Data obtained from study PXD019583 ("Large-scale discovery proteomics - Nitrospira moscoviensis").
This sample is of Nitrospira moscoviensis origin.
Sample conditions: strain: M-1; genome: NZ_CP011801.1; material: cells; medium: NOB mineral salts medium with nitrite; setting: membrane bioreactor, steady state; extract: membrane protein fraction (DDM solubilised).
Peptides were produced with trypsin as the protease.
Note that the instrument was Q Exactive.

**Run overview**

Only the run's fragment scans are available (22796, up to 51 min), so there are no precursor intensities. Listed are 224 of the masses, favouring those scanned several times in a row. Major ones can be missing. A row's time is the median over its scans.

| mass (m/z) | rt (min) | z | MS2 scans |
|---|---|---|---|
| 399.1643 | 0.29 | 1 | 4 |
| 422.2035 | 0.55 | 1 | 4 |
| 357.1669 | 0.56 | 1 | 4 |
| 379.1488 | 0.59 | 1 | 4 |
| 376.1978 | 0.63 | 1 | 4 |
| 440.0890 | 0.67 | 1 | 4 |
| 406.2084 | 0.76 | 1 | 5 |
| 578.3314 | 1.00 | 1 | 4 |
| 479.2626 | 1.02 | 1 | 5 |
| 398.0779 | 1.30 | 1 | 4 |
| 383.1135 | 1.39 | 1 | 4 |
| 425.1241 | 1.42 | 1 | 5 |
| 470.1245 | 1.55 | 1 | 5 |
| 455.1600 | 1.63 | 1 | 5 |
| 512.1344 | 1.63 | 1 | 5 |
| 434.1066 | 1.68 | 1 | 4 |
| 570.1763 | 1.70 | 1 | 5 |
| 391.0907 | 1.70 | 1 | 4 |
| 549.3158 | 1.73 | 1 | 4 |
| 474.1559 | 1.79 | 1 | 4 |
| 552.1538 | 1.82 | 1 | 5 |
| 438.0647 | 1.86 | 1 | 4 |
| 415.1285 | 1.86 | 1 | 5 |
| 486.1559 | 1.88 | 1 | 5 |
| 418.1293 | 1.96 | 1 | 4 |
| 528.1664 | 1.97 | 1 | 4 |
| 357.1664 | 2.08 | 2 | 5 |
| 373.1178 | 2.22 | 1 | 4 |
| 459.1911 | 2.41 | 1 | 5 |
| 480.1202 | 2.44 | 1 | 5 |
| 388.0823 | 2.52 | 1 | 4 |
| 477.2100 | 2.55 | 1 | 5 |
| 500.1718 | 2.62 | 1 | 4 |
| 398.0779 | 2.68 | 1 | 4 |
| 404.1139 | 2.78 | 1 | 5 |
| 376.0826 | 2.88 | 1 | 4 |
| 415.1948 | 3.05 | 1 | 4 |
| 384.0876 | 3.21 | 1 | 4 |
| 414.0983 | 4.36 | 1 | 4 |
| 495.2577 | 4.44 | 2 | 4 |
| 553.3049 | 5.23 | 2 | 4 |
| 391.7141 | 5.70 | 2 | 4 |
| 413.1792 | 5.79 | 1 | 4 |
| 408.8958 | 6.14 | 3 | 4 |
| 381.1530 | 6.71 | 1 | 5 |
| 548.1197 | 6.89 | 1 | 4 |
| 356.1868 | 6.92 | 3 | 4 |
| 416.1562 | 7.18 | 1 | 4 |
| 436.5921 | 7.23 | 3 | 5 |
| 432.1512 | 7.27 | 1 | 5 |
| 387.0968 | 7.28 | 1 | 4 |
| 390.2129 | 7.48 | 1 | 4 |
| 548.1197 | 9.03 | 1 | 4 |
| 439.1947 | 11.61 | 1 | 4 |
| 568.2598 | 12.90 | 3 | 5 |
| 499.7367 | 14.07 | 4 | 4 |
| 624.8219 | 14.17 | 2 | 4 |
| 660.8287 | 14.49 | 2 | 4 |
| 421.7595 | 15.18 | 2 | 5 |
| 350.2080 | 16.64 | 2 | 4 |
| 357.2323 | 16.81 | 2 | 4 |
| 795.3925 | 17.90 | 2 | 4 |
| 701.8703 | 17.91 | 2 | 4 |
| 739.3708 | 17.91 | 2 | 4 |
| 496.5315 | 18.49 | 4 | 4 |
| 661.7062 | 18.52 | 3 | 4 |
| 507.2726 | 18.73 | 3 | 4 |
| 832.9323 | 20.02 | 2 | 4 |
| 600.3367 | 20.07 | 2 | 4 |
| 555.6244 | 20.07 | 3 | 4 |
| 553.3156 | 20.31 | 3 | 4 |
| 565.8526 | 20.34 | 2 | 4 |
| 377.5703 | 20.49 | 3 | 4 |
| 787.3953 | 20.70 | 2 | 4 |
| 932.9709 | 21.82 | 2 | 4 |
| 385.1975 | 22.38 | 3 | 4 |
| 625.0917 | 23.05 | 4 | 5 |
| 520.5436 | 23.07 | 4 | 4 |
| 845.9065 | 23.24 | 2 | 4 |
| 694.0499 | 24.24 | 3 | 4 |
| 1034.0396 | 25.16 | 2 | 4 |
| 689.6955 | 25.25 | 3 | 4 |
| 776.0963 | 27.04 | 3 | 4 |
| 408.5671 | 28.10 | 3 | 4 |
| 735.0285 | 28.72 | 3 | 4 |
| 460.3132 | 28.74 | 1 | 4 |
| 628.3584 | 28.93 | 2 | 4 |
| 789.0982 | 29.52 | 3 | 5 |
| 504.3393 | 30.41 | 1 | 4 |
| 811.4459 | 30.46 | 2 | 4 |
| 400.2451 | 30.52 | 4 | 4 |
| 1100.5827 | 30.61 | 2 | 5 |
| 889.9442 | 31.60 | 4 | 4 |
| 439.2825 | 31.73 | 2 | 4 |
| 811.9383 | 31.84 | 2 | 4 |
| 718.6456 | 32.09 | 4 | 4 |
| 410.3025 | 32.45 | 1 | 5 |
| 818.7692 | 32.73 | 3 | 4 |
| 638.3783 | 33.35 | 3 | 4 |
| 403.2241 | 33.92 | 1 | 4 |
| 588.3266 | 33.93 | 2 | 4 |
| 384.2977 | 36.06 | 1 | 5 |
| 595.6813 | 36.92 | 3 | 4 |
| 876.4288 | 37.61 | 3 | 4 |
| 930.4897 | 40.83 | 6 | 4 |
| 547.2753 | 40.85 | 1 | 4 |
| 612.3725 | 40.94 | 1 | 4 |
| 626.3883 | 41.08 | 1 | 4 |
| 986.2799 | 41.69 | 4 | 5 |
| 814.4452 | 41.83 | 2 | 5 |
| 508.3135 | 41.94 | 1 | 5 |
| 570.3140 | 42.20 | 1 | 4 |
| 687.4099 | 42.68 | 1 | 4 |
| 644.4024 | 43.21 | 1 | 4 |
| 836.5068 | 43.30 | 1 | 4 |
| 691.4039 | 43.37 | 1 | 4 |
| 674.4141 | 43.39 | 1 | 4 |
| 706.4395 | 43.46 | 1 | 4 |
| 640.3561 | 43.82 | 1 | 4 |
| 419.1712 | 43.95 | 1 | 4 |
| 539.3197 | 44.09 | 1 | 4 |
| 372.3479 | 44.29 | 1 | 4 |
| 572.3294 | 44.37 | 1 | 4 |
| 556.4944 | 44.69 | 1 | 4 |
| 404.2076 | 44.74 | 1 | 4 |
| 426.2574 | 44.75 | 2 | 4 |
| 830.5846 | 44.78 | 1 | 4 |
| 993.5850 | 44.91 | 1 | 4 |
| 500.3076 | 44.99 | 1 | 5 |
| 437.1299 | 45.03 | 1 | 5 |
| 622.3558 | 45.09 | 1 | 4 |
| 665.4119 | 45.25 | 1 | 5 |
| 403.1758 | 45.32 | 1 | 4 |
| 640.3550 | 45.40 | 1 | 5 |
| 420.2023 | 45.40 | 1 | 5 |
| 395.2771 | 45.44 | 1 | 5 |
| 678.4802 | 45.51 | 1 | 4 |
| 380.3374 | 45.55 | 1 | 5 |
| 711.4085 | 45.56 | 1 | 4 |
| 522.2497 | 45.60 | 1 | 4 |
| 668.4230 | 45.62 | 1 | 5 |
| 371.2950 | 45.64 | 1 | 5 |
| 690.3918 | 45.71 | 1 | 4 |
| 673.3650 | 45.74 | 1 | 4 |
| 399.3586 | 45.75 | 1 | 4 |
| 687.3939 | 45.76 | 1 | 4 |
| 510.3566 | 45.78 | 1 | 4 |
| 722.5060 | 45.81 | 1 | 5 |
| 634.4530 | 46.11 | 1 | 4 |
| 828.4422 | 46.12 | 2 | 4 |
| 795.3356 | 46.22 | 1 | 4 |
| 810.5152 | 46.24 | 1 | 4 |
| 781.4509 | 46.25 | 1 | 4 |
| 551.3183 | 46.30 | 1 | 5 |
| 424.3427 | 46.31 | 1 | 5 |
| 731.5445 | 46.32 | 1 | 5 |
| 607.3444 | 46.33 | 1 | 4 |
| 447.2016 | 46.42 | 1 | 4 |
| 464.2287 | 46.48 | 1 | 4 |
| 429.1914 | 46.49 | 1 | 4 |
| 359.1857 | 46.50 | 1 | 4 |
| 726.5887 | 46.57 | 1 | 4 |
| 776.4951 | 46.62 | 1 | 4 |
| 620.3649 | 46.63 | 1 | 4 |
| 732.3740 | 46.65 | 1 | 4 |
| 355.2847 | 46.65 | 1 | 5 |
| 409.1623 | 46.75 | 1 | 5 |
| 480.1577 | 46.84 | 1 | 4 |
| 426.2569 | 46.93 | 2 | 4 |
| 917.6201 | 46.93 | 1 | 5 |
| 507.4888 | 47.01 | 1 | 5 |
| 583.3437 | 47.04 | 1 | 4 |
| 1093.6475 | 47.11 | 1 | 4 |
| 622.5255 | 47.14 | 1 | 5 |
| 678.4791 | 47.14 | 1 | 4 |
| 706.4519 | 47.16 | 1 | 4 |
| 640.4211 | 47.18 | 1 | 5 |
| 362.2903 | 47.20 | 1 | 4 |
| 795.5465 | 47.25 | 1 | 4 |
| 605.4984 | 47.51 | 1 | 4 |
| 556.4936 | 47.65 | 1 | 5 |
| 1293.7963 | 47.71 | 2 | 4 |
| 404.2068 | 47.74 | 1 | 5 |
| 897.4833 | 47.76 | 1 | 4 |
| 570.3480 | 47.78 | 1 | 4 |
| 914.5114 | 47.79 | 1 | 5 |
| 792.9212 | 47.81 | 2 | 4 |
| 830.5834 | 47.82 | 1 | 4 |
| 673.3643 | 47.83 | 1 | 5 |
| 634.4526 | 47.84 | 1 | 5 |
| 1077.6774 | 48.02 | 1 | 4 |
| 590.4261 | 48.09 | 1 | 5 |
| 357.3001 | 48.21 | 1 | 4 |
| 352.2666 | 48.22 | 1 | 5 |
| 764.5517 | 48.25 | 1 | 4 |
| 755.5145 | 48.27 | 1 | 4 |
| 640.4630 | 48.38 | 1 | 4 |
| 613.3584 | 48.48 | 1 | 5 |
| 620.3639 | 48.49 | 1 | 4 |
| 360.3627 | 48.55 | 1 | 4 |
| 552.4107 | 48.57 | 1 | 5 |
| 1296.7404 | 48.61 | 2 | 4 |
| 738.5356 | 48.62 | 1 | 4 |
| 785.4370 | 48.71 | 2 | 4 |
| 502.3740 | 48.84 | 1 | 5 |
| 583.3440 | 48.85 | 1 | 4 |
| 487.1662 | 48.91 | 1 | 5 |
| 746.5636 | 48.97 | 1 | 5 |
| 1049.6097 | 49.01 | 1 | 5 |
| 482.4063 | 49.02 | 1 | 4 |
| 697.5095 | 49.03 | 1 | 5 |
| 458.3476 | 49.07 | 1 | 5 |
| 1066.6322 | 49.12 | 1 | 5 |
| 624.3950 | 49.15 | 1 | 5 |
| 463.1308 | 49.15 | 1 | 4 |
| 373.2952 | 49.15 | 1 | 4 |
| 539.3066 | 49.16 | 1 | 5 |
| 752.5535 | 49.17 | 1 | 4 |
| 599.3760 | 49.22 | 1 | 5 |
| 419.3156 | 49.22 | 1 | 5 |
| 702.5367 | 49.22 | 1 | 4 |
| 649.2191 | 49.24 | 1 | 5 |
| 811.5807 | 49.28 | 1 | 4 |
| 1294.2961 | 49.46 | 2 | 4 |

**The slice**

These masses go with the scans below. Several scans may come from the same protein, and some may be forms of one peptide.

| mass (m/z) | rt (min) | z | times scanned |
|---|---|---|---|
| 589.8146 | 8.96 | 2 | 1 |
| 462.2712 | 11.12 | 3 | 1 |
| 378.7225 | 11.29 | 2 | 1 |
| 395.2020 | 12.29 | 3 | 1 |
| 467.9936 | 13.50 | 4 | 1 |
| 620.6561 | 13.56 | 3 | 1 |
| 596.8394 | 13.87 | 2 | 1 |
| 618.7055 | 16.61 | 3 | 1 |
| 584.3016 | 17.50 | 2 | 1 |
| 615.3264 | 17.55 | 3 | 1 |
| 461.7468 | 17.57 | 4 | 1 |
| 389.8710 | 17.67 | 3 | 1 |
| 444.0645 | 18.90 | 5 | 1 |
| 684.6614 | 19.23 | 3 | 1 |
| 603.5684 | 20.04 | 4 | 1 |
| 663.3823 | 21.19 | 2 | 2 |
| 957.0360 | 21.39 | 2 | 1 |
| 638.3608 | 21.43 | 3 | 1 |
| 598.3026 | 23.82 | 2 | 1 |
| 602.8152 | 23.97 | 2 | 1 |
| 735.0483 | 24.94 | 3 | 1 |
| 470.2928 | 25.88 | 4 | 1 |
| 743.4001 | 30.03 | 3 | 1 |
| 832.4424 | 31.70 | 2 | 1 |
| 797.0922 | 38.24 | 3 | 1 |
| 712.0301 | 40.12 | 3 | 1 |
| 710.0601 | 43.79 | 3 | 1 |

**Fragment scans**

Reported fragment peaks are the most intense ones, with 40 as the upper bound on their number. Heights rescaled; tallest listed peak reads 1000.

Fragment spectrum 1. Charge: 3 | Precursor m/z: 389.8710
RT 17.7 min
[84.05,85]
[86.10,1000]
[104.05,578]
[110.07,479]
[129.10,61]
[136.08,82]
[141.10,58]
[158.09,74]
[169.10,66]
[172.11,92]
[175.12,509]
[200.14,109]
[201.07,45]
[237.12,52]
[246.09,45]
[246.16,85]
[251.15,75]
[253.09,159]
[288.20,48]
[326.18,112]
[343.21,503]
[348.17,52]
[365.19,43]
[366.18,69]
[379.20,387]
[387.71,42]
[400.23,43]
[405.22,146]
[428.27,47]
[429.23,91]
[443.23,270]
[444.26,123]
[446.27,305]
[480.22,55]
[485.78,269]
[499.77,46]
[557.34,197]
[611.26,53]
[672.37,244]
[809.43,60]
Top candidate: MNLHDLTPAR
Estimated probability: 99%
Next best: none
Protein: Large ribosomal subunit protein uL15 (rplO, A0A0K2G9M5)
Peak assignments:
imm L/I	86.10
imm M	104.05
imm H	110.07
PA-CO internal	141.10
y1-NH3	158.09
PA internal	169.10
y3(2+)	172.11
y1	175.12
b2	246.09
y2	246.16
LH internal	251.15
HD internal	253.09
y3-NH3	326.18
y3	343.21
NLH internal	365.19
LHD internal	366.18
y7(2+)	405.22
y4	444.26
NLHD internal	480.22
y5	557.34
b5	611.26
y6	672.37
y7	809.43

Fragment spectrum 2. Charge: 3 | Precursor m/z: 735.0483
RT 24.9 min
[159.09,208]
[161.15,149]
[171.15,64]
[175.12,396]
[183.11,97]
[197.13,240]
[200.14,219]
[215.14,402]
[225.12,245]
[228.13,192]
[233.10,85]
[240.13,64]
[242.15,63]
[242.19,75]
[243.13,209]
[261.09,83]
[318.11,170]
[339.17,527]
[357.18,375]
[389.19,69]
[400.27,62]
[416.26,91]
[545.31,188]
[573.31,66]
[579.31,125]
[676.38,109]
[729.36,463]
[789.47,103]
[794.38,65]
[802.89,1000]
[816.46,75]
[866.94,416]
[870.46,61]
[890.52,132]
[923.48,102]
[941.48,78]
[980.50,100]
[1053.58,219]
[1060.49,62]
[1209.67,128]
Top candidate: none found

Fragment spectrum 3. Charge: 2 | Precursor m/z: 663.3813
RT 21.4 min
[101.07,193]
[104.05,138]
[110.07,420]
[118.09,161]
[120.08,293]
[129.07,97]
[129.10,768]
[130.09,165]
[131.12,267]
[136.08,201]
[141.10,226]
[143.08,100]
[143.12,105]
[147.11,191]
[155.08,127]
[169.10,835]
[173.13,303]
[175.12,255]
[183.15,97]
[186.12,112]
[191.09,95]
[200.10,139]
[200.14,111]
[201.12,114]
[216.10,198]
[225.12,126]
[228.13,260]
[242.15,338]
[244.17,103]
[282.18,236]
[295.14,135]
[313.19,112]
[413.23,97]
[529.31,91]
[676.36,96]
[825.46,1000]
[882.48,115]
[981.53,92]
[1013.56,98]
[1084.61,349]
Top candidate: IQAAGGRVEVIGGV
Estimated probability: 90%
Next best: none
Protein: Large ribosomal subunit protein uL15 (rplO, A0A0K2G9M5)
Peak assignments:
imm Q	101.07
y1	118.09
b2-NH3	225.12
b2	242.15
b3	313.19
b9	882.48
b10	981.53
y11	1013.56
y12	1084.61

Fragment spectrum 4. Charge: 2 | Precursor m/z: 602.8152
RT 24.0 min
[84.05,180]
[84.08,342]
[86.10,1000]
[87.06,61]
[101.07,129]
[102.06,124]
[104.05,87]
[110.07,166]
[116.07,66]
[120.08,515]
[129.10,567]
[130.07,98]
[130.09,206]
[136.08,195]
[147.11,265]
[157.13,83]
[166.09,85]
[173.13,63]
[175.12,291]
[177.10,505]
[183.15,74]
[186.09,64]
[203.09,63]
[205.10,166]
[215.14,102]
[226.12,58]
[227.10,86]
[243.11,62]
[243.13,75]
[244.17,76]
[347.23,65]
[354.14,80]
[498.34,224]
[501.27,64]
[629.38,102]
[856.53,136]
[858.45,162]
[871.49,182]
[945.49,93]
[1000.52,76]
Top candidate: GFEGGQMPLIR
Estimated probability: 99%
Next best: none
Protein: Large ribosomal subunit protein uL15 (rplO, A0A0K2G9M5)
Peak assignments:
imm E-H2O	84.05
imm L/I	86.10
imm Q	101.07
imm E	102.06
imm M	104.05
imm F	120.08
y1	175.12
a2	177.10
GQ internal	186.09
b2	205.10
GGQ internal	243.11
y4	498.34
y5	629.38
y8	871.49
y9	1000.52

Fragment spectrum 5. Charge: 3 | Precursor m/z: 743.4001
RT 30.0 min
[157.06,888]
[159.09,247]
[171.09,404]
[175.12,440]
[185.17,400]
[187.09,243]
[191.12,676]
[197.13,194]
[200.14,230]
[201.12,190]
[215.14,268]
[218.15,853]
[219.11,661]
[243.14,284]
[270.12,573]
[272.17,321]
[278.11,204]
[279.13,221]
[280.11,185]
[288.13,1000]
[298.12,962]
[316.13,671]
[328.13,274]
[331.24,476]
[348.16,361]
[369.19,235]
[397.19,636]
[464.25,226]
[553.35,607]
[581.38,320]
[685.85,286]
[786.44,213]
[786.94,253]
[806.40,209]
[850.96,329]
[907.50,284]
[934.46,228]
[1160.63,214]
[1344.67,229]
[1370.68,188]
Top candidate: EWVLENQANRPVYNALLAK
Estimated probability: 90%
Next best: none
Protein: Ketol-acid reductoisomerase (NADP(+)) (ilvC, A0A0K2G8M2)
Peak assignments:
imm W	159.09
y2-H2O	200.14
y2-NH3	201.12
y2	218.15
a2	288.13
b2-H2O	298.12
b2	316.13
y3	331.24
b3-H2O	397.19
y14(2+)	786.44
y14(2+) M+1	786.94
y15(2+)	850.96
y16(2+)	907.50

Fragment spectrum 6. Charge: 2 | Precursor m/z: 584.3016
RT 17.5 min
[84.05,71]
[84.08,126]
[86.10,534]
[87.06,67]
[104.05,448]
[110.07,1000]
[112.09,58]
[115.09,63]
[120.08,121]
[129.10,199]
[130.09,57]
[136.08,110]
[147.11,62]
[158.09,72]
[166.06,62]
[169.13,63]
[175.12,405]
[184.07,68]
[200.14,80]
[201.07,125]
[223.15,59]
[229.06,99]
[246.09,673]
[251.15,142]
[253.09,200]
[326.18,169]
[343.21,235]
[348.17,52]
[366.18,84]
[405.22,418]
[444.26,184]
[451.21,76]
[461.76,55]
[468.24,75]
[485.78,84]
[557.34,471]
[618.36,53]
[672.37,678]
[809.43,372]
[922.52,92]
Same neutral mass as scan 1, in a different charge state and at about the same time. Shared peaks include scan 1's b2, y1, y3, y4, y5, y6, y7 and y7(2+).
Top candidate: MNLHDLTPAR
Estimated probability: 99%
Next best: none
Protein: Large ribosomal subunit protein uL15 (rplO, A0A0K2G9M5)
Peak assignments:
imm L/I	86.10
imm N	87.06
imm M	104.05
imm H	110.07
imm R-NH3	112.09
y1-NH3	158.09
y1	175.12
LH-CO internal	223.15
b2-NH3	229.06
b2	246.09
LH internal	251.15
HD internal	253.09
y3-NH3	326.18
y3	343.21
LHD internal	366.18
y7(2+)	405.22
y4	444.26
y8(2+)	461.76
y5	557.34
y6	672.37
y7	809.43
y8	922.52

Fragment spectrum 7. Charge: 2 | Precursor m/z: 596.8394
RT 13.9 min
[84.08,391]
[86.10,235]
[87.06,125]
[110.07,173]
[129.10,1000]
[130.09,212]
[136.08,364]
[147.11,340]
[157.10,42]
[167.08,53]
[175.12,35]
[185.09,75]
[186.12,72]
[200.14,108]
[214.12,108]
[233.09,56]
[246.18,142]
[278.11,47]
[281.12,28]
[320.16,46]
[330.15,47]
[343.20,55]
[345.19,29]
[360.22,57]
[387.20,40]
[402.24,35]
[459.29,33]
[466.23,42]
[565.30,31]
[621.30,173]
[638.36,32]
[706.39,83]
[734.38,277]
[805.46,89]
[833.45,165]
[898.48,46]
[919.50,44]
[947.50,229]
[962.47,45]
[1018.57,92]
Top candidate: RTEYAIVNVK
Estimated probability: 99%
Next best: none
Protein: Large ribosomal subunit protein uL15 (rplO, A0A0K2G9M5)
Peak assignments:
imm K-NH3	84.08
imm L/I	86.10
imm N	87.06
y1-H2O	129.10
y1-NH3	130.09
imm Y	136.08
y1	147.11
VN-CO internal	186.12
VN internal	214.12
y2	246.18
y3-NH3	343.20
y3	360.22
b3	387.20
y4	459.29
b5	621.30
a6	706.39
b6	734.38
a7	805.46
b7	833.45
a8	919.50
b8	947.50

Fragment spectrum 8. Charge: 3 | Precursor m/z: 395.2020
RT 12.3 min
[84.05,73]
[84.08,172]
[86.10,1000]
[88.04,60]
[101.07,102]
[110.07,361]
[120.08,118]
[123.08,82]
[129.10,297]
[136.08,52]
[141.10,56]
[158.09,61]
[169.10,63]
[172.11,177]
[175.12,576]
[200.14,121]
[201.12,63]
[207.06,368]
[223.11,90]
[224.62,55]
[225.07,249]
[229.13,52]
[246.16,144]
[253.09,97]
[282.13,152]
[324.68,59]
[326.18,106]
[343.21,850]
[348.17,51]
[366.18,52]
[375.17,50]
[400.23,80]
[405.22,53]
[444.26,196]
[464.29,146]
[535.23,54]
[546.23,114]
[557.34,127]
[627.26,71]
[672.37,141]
Against scan 1, this peptide measures about 15.99 Da heavier. The peaks in common include that scan's y1, y2, y3, y3(2+), y4, y5, y6 and y7(2+). Shifted by that mass: scan 1's b5 to 627.26.
Top candidate: M(ox)NLHDLTPAR
Estimated probability: 99%
Next best: none
Protein: Large ribosomal subunit protein uL15 (rplO, A0A0K2G9M5)
Peak assignments:
imm L/I	86.10
imm D	88.04
imm H	110.07
PA-CO internal	141.10
y1-NH3	158.09
PA internal	169.10
y3(2+)	172.11
y1	175.12
y2-NH3	229.13
y2	246.16
HD internal	253.09
y3-NH3	326.18
y3	343.21
LHD internal	366.18
b3	375.17
y7(2+)	405.22
y4	444.26
y5	557.34
b5	627.26
y6	672.37

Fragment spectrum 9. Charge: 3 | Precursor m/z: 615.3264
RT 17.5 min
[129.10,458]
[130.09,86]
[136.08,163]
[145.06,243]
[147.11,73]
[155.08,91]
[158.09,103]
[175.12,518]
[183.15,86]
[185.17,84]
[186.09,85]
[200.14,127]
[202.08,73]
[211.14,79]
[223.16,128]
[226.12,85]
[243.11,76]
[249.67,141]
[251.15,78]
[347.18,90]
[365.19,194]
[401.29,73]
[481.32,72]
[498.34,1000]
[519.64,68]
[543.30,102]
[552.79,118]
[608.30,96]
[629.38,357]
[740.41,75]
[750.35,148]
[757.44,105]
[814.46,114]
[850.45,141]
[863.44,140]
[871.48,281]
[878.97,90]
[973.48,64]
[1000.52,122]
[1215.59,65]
Compared with scan 4, the neutral mass is about 639.34 Da heavier. The peaks in common include that scan's y1, y4, y5, y8 and y9.
Top candidate: SGGGKRPGFEGGQMPLIR
Estimated probability: 99%
Next best: none
Protein: Large ribosomal subunit protein uL15 (rplO, A0A0K2G9M5)
Peak assignments:
b2	145.06
PG internal	155.08
y1-NH3	158.09
y1	175.12
PL-CO internal	183.15
GQ internal	186.09
b3	202.08
PL internal	211.14
GGQ internal	243.11
y4(2+)	249.67
y3	401.29
y4-NH3	481.32
y4	498.34
b6	543.30
b13(2+)	608.30
y5	629.38
y6-NH3	740.41
y6	757.44
y7	814.46
y16(2+)	850.45
y8	871.48
y17(2+)	878.97
b10	973.48
y9	1000.52
b13	1215.59

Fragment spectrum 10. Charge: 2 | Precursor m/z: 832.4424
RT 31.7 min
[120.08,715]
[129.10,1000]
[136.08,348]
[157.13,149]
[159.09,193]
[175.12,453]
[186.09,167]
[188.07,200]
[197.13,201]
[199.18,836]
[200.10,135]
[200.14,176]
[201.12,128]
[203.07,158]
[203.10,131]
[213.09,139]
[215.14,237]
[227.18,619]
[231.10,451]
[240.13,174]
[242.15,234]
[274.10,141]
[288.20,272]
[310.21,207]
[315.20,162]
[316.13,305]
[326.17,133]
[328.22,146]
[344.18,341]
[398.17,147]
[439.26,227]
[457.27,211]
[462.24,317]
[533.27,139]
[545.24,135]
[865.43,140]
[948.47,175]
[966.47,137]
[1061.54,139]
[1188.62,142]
Top candidate: ILTEIQTGQFAKEW
Estimated probability: 99%
Next best: none
Protein: Ketol-acid reductoisomerase (NADP(+)) (ilvC, A0A0K2G8M2)
Peak assignments:
imm F	120.08
imm W	159.09
GQ internal	186.09
LT-H2O internal	197.13
a2	199.18
AK internal	200.14
TE-CO internal	203.10
TE-H2O internal	213.09
LT internal	215.14
b2	227.18
TE internal	231.10
IQ internal	242.15
b3-H2O	310.21
y2-H2O	316.13
LTE-H2O internal	326.17
b3	328.22
LTE internal	344.18
b4-H2O	439.26
b4	457.27
y3	462.24
y4	533.27
y7	865.43
y8-H2O	948.47
y8	966.47

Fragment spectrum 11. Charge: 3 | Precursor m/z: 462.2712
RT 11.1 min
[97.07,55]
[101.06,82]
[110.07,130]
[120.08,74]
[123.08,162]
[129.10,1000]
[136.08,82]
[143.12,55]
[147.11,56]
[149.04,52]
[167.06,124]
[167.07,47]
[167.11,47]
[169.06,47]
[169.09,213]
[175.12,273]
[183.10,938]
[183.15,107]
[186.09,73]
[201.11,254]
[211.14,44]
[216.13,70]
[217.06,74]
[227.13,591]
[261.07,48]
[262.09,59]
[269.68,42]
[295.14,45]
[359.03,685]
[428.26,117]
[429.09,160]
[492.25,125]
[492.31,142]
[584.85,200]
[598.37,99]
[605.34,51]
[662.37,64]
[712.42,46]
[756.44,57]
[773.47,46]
Top candidate: SKGQPITLEVRR via the M+1 peak
Estimated probability: 35%
Next best: none
Protein: Zinc metalloprotease (ecfE, A0A0K2GA62), if the peptide is right
Peak assignments:
y1	175.12
b4(2+)	201.11
b2	216.13
y8(2+)	492.31
y10(2+)	584.85
y6-NH3	756.44
y6	773.47

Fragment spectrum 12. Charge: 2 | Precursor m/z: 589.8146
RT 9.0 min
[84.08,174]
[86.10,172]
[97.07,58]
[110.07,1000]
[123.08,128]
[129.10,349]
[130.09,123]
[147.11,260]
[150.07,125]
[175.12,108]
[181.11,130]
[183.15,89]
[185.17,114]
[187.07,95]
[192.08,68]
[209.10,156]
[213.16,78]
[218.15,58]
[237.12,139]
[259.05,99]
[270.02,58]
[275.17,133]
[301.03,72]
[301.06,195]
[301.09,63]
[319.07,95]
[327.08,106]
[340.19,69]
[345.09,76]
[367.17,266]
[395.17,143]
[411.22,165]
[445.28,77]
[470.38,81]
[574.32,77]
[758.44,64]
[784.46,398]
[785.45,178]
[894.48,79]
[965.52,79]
Top candidate: GEAHPIEAVGAK
Estimated probability: 99%
Next best: none
Protein: Ketol-acid reductoisomerase (NADP(+)) (ilvC, A0A0K2G8M2)
Peak assignments:
imm K-NH3	84.08
imm L/I	86.10
imm H	110.07
y1-H2O	129.10
y1-NH3	130.09
y1	147.11
AH-CO internal	181.11
b2	187.07
AH internal	209.10
y2	218.15
y3	275.17
PIE internal	340.19
a4	367.17
b4	395.17
PIEA internal	411.22
y5	445.28
y6	574.32
y8	784.46

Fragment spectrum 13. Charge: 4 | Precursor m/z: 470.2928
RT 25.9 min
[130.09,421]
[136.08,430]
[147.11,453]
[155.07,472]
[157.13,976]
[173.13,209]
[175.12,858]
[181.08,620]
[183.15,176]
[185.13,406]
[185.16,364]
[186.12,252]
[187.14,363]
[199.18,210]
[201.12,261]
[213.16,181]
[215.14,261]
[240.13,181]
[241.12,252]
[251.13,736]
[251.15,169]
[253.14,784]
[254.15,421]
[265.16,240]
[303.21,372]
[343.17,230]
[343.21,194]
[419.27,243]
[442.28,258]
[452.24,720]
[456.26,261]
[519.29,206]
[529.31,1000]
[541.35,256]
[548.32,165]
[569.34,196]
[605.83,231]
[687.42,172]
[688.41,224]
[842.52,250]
Top candidate: LALSVKPDLVTLVPEKR
Estimated probability: 90%
Next best: none
Protein: Pyridoxine 5'-phosphate synthase (pdxJ, A0A0K2GIY9)
Peak assignments:
a2	157.13
y1	175.12
b2	185.13
y4(2+)	265.16
y2	303.21
y4	529.31
b11(2+)	569.34
y7	842.52

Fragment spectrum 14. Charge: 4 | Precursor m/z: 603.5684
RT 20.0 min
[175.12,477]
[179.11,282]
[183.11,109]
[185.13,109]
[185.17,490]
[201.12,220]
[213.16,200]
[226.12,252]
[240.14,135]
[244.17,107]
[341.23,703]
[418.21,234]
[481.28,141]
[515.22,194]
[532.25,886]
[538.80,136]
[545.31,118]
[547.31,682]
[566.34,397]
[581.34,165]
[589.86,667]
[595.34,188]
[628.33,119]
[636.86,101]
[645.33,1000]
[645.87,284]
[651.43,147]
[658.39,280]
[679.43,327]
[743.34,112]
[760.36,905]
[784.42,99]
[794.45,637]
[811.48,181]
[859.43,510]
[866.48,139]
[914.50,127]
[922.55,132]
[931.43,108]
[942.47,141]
Top candidate: unidentified

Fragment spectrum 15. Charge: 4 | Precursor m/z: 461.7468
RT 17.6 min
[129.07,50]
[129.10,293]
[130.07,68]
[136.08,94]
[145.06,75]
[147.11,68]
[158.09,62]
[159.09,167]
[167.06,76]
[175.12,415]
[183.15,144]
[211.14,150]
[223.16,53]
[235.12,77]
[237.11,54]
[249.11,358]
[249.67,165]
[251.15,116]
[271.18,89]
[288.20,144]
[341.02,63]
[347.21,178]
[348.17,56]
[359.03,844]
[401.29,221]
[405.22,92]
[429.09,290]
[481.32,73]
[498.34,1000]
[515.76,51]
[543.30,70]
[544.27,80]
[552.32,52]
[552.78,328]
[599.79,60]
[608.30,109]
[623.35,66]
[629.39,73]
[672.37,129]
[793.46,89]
The same neutral mass as scan 9, at another charge and at about the same time. Shared peaks include that scan's b2, b6, b13(2+), y1, y3, y4, y4(2+) and y5.
Top candidate: SGGGKRPGFEGGQMPLIR
Estimated probability: 99%
Next best: none
Protein: Large ribosomal subunit protein uL15 (rplO, A0A0K2G9M5)
Peak assignments:
b2	145.06
y1-NH3	158.09
y1	175.12
PL-CO internal	183.15
PL internal	211.14
y4(2+)	249.67
y2-NH3	271.18
y2	288.20
y3	401.29
y4-NH3	481.32
y4	498.34
b11(2+)	515.76
b6	543.30
b12(2+)	544.27
b13(2+)	608.30
y5	629.39

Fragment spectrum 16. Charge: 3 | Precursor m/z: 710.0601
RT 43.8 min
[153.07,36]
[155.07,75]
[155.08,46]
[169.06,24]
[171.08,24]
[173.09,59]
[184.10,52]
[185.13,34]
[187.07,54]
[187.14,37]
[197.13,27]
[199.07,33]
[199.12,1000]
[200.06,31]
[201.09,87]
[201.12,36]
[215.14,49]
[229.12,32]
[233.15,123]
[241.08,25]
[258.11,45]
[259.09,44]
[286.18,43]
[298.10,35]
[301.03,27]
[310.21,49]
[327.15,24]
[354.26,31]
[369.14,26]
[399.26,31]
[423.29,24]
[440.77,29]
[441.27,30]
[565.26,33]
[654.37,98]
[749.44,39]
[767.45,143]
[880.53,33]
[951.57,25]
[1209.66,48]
Top candidate: unidentified

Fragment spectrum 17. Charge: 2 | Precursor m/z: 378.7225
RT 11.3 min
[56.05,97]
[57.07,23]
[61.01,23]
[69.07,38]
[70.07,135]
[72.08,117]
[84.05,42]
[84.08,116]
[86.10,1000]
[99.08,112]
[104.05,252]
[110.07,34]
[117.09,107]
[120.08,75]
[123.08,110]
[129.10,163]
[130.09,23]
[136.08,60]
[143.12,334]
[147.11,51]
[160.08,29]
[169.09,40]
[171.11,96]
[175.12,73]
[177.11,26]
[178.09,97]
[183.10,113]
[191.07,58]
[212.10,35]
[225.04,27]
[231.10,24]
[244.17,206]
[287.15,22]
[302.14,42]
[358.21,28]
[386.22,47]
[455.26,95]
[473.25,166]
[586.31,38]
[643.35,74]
Top candidate: IGISGPGR
Estimated probability: 99%
Next best: none
Protein: Zinc metalloprotease (ecfE, A0A0K2GA62)
Peak assignments:
imm P	70.07
imm L/I	86.10
a2	143.12
b2	171.11
y1	175.12
GPG internal	212.10
y4	386.22
y5	473.25
y7	643.35

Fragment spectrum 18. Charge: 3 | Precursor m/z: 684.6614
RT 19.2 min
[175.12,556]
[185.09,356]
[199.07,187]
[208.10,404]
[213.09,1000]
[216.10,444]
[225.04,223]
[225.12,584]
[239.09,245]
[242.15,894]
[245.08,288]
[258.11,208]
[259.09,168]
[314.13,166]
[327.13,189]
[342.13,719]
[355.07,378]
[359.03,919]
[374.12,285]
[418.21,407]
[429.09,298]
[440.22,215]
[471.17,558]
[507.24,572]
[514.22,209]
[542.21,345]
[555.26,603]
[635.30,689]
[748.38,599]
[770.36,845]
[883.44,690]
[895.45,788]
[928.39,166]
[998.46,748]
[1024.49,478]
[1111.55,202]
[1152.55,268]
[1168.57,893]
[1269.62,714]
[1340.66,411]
Top candidate: IQPDEEATGLDLSQHNER
Estimated probability: 99%
Next best: none
Protein: Ammonium transporter (amtB, A0A0K2G9S7)
Peak assignments:
y1	175.12
b2-NH3	225.12
b2	242.15
PDE internal	342.13
DEE internal	374.12
y3	418.21
PDEE internal	471.17
PDEEA internal	542.21
y4	555.26
y6	770.36
y7	883.44
y8	998.46
y9	1111.55
y10	1168.57
y11	1269.62
y12	1340.66

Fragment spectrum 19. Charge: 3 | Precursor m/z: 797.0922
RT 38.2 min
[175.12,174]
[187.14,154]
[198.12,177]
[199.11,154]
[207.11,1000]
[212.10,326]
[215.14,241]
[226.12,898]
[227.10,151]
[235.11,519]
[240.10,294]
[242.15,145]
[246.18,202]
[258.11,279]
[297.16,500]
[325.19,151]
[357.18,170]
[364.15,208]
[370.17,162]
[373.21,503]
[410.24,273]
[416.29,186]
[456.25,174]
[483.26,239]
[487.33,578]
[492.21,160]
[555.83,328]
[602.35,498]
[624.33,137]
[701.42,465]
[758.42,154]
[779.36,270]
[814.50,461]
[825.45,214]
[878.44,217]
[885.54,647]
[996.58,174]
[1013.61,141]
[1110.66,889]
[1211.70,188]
Top candidate: SFEQWTGAGTITPQALVDAGLVK
Estimated probability: 90%
Next best: none
Protein: Large ribosomal subunit protein uL15 (rplO, A0A0K2G9M5)
Peak assignments:
TI-CO internal	187.14
PQ-CO internal	198.12
TP internal	199.11
a2	207.11
TI internal	215.14
PQ internal	226.12
b2	235.11
EQ-H2O internal	240.10
AGL internal	242.15
y2	246.18
EQ internal	258.11
PQA internal	297.16
DAGL internal	357.18
b3	364.15
GTIT internal	373.21
PQAL internal	410.24
y4	416.29
y5	487.33
b4	492.21
y11(2+)	555.83
y6	602.35
PQALVD internal	624.33
y7	701.42
y8	814.50
y9	885.54
y10-NH3	996.58
y10	1013.61
y11	1110.66
y12	1211.70

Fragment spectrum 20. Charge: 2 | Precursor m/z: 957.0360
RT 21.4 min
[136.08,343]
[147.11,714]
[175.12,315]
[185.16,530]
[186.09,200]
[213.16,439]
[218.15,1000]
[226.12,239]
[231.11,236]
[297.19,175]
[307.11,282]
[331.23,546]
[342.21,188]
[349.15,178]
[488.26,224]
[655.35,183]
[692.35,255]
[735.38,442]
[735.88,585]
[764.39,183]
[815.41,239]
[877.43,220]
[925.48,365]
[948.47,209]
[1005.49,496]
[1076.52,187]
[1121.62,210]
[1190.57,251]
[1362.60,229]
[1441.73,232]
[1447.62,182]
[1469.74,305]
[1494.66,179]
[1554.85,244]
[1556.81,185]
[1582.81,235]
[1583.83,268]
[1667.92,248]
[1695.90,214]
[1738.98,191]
Top candidate: VLENQANRPVYNALLAK
Estimated probability: 99%
Next best: none
Protein: Ketol-acid reductoisomerase (NADP(+)) (ilvC, A0A0K2G8M2)
Peak assignments:
imm Y	136.08
y1	147.11
a2	185.16
AN internal	186.09
b2	213.16
y2	218.15
y3	331.23
b3	342.21
YNA internal	349.15
b6	655.35
b13(2+)	735.38
b13(2+) M+1	735.88
b8	925.48
b10	1121.62
b13	1469.74
y14-NH3	1554.85
b14	1582.81
a15	1667.92
b15	1695.90

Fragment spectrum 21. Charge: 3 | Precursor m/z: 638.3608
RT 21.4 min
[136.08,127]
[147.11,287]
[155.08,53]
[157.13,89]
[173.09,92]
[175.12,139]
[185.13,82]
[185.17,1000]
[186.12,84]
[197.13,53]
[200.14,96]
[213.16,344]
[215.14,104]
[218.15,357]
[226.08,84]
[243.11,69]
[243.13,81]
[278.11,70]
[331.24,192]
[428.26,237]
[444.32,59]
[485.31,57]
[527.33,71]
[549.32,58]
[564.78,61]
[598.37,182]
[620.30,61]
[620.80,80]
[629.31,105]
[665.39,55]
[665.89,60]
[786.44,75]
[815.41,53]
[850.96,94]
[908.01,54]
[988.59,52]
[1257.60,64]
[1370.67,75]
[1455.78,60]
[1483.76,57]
The same neutral mass as scan 20, in a different charge state and at about the same time. The peaks in common include scan 20's b2, y1, y2 and y3.
Top candidate: VLENQANRPVYNALLAK
Estimated probability: 99%
Next best: none
Protein: Ketol-acid reductoisomerase (NADP(+)) (ilvC, A0A0K2G8M2)
Peak assignments:
imm Y	136.08
y1	147.11
AL-CO internal	157.13
AL internal	185.13
a2	185.17
PV internal	197.13
y2-H2O	200.14
b2	213.16
LE-CO internal	215.14
y2	218.15
NQ internal	243.11
LE internal	243.13
YN internal	278.11
y3	331.24
y4	444.32
y12(2+)	665.39
y12(2+) M+1	665.89
y14(2+)	786.44
y15(2+)	850.96
y9	988.59

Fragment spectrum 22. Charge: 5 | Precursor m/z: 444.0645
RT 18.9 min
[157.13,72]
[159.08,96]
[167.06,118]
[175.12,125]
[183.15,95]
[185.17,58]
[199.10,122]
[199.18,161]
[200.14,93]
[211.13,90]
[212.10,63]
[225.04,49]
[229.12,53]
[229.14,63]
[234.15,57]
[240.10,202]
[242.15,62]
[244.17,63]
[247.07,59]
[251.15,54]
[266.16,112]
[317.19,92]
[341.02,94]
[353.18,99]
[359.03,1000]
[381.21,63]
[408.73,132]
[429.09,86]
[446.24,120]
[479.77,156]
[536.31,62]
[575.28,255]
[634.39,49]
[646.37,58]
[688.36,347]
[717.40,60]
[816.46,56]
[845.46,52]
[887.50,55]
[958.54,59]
Top candidate: ILGTGELHKPLVIQAHKFSK
Estimated probability: 90%
Next best: none
Protein: Large ribosomal subunit protein uL15 (rplO, A0A0K2G9M5)
Peak assignments:
a2	199.18
y2	234.15
y3	381.21
y8(2+)	479.77
y11(2+)	634.39
y5	646.37
y6	717.40
y7	845.46
y8	958.54
Likely co-fragmented peptide: EQLAAKLEEAAR, 3+, precursor 443.58. Ions: y1 175.12, y3 317.19, y4 446.24, y5 575.28, y6 688.36

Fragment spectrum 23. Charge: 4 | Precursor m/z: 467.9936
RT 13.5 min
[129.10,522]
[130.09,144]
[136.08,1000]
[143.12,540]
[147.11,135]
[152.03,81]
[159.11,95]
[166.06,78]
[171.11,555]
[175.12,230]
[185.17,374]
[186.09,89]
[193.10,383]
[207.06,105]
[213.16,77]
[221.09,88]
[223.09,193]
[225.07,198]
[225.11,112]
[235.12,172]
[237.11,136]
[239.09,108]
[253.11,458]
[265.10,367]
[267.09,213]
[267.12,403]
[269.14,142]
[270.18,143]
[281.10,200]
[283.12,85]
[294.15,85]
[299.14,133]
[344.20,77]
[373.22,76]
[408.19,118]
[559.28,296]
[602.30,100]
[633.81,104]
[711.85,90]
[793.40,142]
Top candidate: VAVIGYGSQGHAHALNM(ox)K
Estimated probability: 90%
Next best: none
Protein: Ketol-acid reductoisomerase (NADP(+)) (ilvC, A0A0K2G8M2)
Peak assignments:
y1-H2O	129.10
y1-NH3	130.09
imm Y	136.08
a2	143.12
y1	147.11
b2	171.11
b3	270.18
y2	294.15
y3-CH4SO	344.20
y3	408.19
y12(2+)	633.81

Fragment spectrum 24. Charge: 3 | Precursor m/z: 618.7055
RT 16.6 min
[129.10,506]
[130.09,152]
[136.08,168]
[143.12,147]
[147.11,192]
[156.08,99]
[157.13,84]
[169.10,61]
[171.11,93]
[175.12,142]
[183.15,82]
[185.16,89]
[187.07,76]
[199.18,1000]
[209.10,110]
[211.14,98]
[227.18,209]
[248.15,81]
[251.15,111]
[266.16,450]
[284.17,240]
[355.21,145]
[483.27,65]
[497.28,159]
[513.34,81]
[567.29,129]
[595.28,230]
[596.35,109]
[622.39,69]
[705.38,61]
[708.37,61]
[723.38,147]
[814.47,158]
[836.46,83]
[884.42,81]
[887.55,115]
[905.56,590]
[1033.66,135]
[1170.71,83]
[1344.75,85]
Against scan 22, the neutral mass is about 362.19 Da lighter. Moved by the same mass: that scan's y5 to 284.17 (y2 here), y6 to 355.21 (y3 here), y7 to 483.27 (y4 here), y8 to 596.35 (y5 here).
Top candidate: ILGTGELHKPLVIQAHK
Estimated probability: 99%
Next best: none
Protein: Large ribosomal subunit protein uL15 (rplO, A0A0K2G9M5)
Peak assignments:
y1-H2O	129.10
y1-NH3	130.09
LG-CO internal	143.12
y1	147.11
LG internal	171.11
PL-CO internal	183.15
GE internal	187.07
a2	199.18
AH internal	209.10
PL internal	211.14
b2	227.18
LH internal	251.15
y2-H2O	266.16
y2	284.17
y3	355.21
y4	483.27
y5	596.35
PLVIQA internal	622.39
y15(2+)	814.47
y8	905.56
y9	1033.66
y10	1170.71

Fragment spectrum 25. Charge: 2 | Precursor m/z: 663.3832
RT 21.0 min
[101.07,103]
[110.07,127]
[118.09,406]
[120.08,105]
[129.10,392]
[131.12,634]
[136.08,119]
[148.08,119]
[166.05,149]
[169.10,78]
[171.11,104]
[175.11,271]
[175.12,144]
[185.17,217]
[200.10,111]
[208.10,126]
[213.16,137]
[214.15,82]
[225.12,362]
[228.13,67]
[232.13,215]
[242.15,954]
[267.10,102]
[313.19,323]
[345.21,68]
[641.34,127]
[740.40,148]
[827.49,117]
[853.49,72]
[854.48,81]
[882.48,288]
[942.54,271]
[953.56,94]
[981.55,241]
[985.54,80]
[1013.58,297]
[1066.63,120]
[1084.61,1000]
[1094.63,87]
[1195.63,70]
Same precursor as scan 3 and at about the same time. Shared peaks include that scan's b2, b3, b9, b10, y1, y11 and y12.
Top candidate: IQAAGGRVEVIGGV
Estimated probability: 99%
Next best: none
Protein: Large ribosomal subunit protein uL15 (rplO, A0A0K2G9M5)
Peak assignments:
imm Q	101.07
y1	118.09
IG internal	171.11
y2	175.11
VI-CO internal	185.17
QA internal	200.10
VI internal	213.16
a2	214.15
b2-NH3	225.12
IGG internal	228.13
y3	232.13
b2	242.15
b3	313.19
y4	345.21
a9	854.48
b9	882.48
y10	942.54
a10	953.56
b10	981.55
y11	1013.58
y12	1084.61
b11	1094.63

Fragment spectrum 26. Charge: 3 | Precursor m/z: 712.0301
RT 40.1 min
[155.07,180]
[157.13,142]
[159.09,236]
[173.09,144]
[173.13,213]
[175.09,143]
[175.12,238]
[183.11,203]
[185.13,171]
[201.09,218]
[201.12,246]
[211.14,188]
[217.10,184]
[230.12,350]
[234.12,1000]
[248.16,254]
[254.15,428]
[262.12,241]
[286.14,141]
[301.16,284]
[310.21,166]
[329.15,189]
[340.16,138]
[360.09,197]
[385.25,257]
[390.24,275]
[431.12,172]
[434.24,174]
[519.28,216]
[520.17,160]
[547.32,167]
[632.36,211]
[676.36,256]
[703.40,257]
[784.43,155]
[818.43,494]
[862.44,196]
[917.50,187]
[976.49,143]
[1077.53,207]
Top candidate: NFGDAAKELAEAVDALEAATK
Estimated probability: 90%
Next best: none
Protein: Uncharacterized protein (NITMOv2_1180, A0A0K2G9G2)
Peak assignments:
a2	234.12
y2	248.16
b2	262.12
AVD internal	286.14
y4	390.24
y5	519.28
y6	632.36
y7	703.40
y8	818.43
y9	917.50

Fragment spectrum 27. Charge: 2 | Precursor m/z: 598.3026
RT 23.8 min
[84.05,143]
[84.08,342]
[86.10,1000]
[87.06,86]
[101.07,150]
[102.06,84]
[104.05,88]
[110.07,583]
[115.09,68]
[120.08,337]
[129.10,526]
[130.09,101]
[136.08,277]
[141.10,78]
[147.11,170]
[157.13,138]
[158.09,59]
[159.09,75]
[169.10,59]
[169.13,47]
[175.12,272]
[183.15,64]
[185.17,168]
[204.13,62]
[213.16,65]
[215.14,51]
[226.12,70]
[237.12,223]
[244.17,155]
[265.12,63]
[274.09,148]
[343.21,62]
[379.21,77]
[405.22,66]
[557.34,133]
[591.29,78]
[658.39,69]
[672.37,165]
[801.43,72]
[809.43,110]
Relative to scan 1, the neutral mass is about 28.00 Da heavier. Recurring here: that scan's y1, y3, y5, y6, y7 and y7(2+). Moved by the same mass: that scan's b2 to 274.09.
Top candidate: (fo)-MNLHDLTPAR
Estimated probability: 85%
Next best: none
Protein: Large ribosomal subunit protein uL15 (rplO, A0A0K2G9M5)
Peak assignments:
imm L/I	86.10
imm N	87.06
imm M	104.05
imm H	110.07
PA-CO internal	141.10
y1-NH3	158.09
PA internal	169.10
y1	175.12
LT internal	215.14
b2	274.09
y3	343.21
y7(2+)	405.22
y5	557.34
y6	672.37
y7	809.43

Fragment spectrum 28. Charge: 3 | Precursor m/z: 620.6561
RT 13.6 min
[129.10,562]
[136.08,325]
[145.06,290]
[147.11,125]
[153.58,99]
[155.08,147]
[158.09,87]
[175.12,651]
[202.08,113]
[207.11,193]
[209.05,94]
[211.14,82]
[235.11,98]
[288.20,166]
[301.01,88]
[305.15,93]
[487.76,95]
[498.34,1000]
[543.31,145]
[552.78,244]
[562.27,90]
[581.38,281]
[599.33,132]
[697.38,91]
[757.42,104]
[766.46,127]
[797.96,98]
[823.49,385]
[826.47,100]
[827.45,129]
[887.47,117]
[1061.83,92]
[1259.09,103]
Against scan 15, the neutral mass is about 15.99 Da heavier. Shared peaks include that scan's b2, b6, y1, y2 and y4.
Top candidate: SGGGKRPGFEGGQM(ox)PLIR
Estimated probability: 90%
Next best: none
Protein: Large ribosomal subunit protein uL15 (rplO, A0A0K2G9M5)
Peak assignments:
b2	145.06
PG internal	155.08
y1-NH3	158.09
y1	175.12
b3	202.08
PL internal	211.14
y2	288.20
y4	498.34
b6	543.31
y5-CH4SO	581.38
prec-CH4SO(3+)	599.33
b8	697.38
y7-CH4SO	766.46
y8-CH4SO	823.49
y8	887.47

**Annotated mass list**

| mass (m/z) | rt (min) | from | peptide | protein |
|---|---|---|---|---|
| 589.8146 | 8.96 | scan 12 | GEAHPIEAVGAK | ilvC |
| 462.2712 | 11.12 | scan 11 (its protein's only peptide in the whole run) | SKGQPITLEVRR via the M+1 peak (only a guess) | ecfE, if the peptide is right (rests on one peptide) |
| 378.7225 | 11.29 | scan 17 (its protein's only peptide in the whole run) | IGISGPGR | ecfE (rests on one peptide) |
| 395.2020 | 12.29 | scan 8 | M(ox)NLHDLTPAR | rplO |
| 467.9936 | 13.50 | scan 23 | VAVIGYGSQGHAHALNM(ox)K | ilvC |
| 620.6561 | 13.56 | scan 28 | SGGGKRPGFEGGQM(ox)PLIR | rplO |
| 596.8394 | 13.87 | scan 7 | RTEYAIVNVK | rplO |
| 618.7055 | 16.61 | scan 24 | ILGTGELHKPLVIQAHK | rplO |
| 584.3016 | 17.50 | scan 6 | MNLHDLTPAR | rplO |
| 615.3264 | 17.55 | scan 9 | SGGGKRPGFEGGQMPLIR | rplO |
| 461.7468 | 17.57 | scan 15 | SGGGKRPGFEGGQMPLIR | rplO |
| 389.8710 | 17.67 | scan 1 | MNLHDLTPAR | rplO |
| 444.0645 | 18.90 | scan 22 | ILGTGELHKPLVIQAHKFSK | rplO |
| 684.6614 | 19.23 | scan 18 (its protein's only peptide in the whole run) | IQPDEEATGLDLSQHNER | amtB (rests on one peptide) |
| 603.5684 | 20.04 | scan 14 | no label | - |
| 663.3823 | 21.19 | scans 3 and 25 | IQAAGGRVEVIGGV | rplO |
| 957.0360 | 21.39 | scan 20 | VLENQANRPVYNALLAK | ilvC |
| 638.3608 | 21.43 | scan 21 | VLENQANRPVYNALLAK | ilvC |
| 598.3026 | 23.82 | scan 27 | (fo)-MNLHDLTPAR | rplO |
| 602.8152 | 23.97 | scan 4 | GFEGGQMPLIR | rplO |
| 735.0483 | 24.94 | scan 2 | no label | - |
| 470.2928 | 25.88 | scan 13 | LALSVKPDLVTLVPEKR | pdxJ |
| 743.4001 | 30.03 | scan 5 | EWVLENQANRPVYNALLAK | ilvC |
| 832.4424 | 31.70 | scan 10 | ILTEIQTGQFAKEW | ilvC |
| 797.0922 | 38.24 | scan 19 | SFEQWTGAGTITPQALVDAGLVK | rplO |
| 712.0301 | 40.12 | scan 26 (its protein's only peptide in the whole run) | NFGDAAKELAEAVDALEAATK | Uncharacterized protein (A0A0K2G9G2) (rests on one peptide) |
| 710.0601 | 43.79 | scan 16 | no label | - |

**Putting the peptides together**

- Scans 1, 3, 4, 6, 7, 8, 9, 15, 19, 22, 24, 25, 27 and 28: 8 peptides of Large ribosomal subunit protein uL15 (rplO, A0A0K2G9M5). These scans cover residues 1-10, 42-59, 71-103, 111-130 and 136-149 of its 149 residues.
- Scans 5, 10, 12, 20, 21 and 23: 5 peptides of Ketol-acid reductoisomerase (NADP(+)) (ilvC, A0A0K2G8M2). These scans cover residues 19-36 and 276-318 of its 337 residues.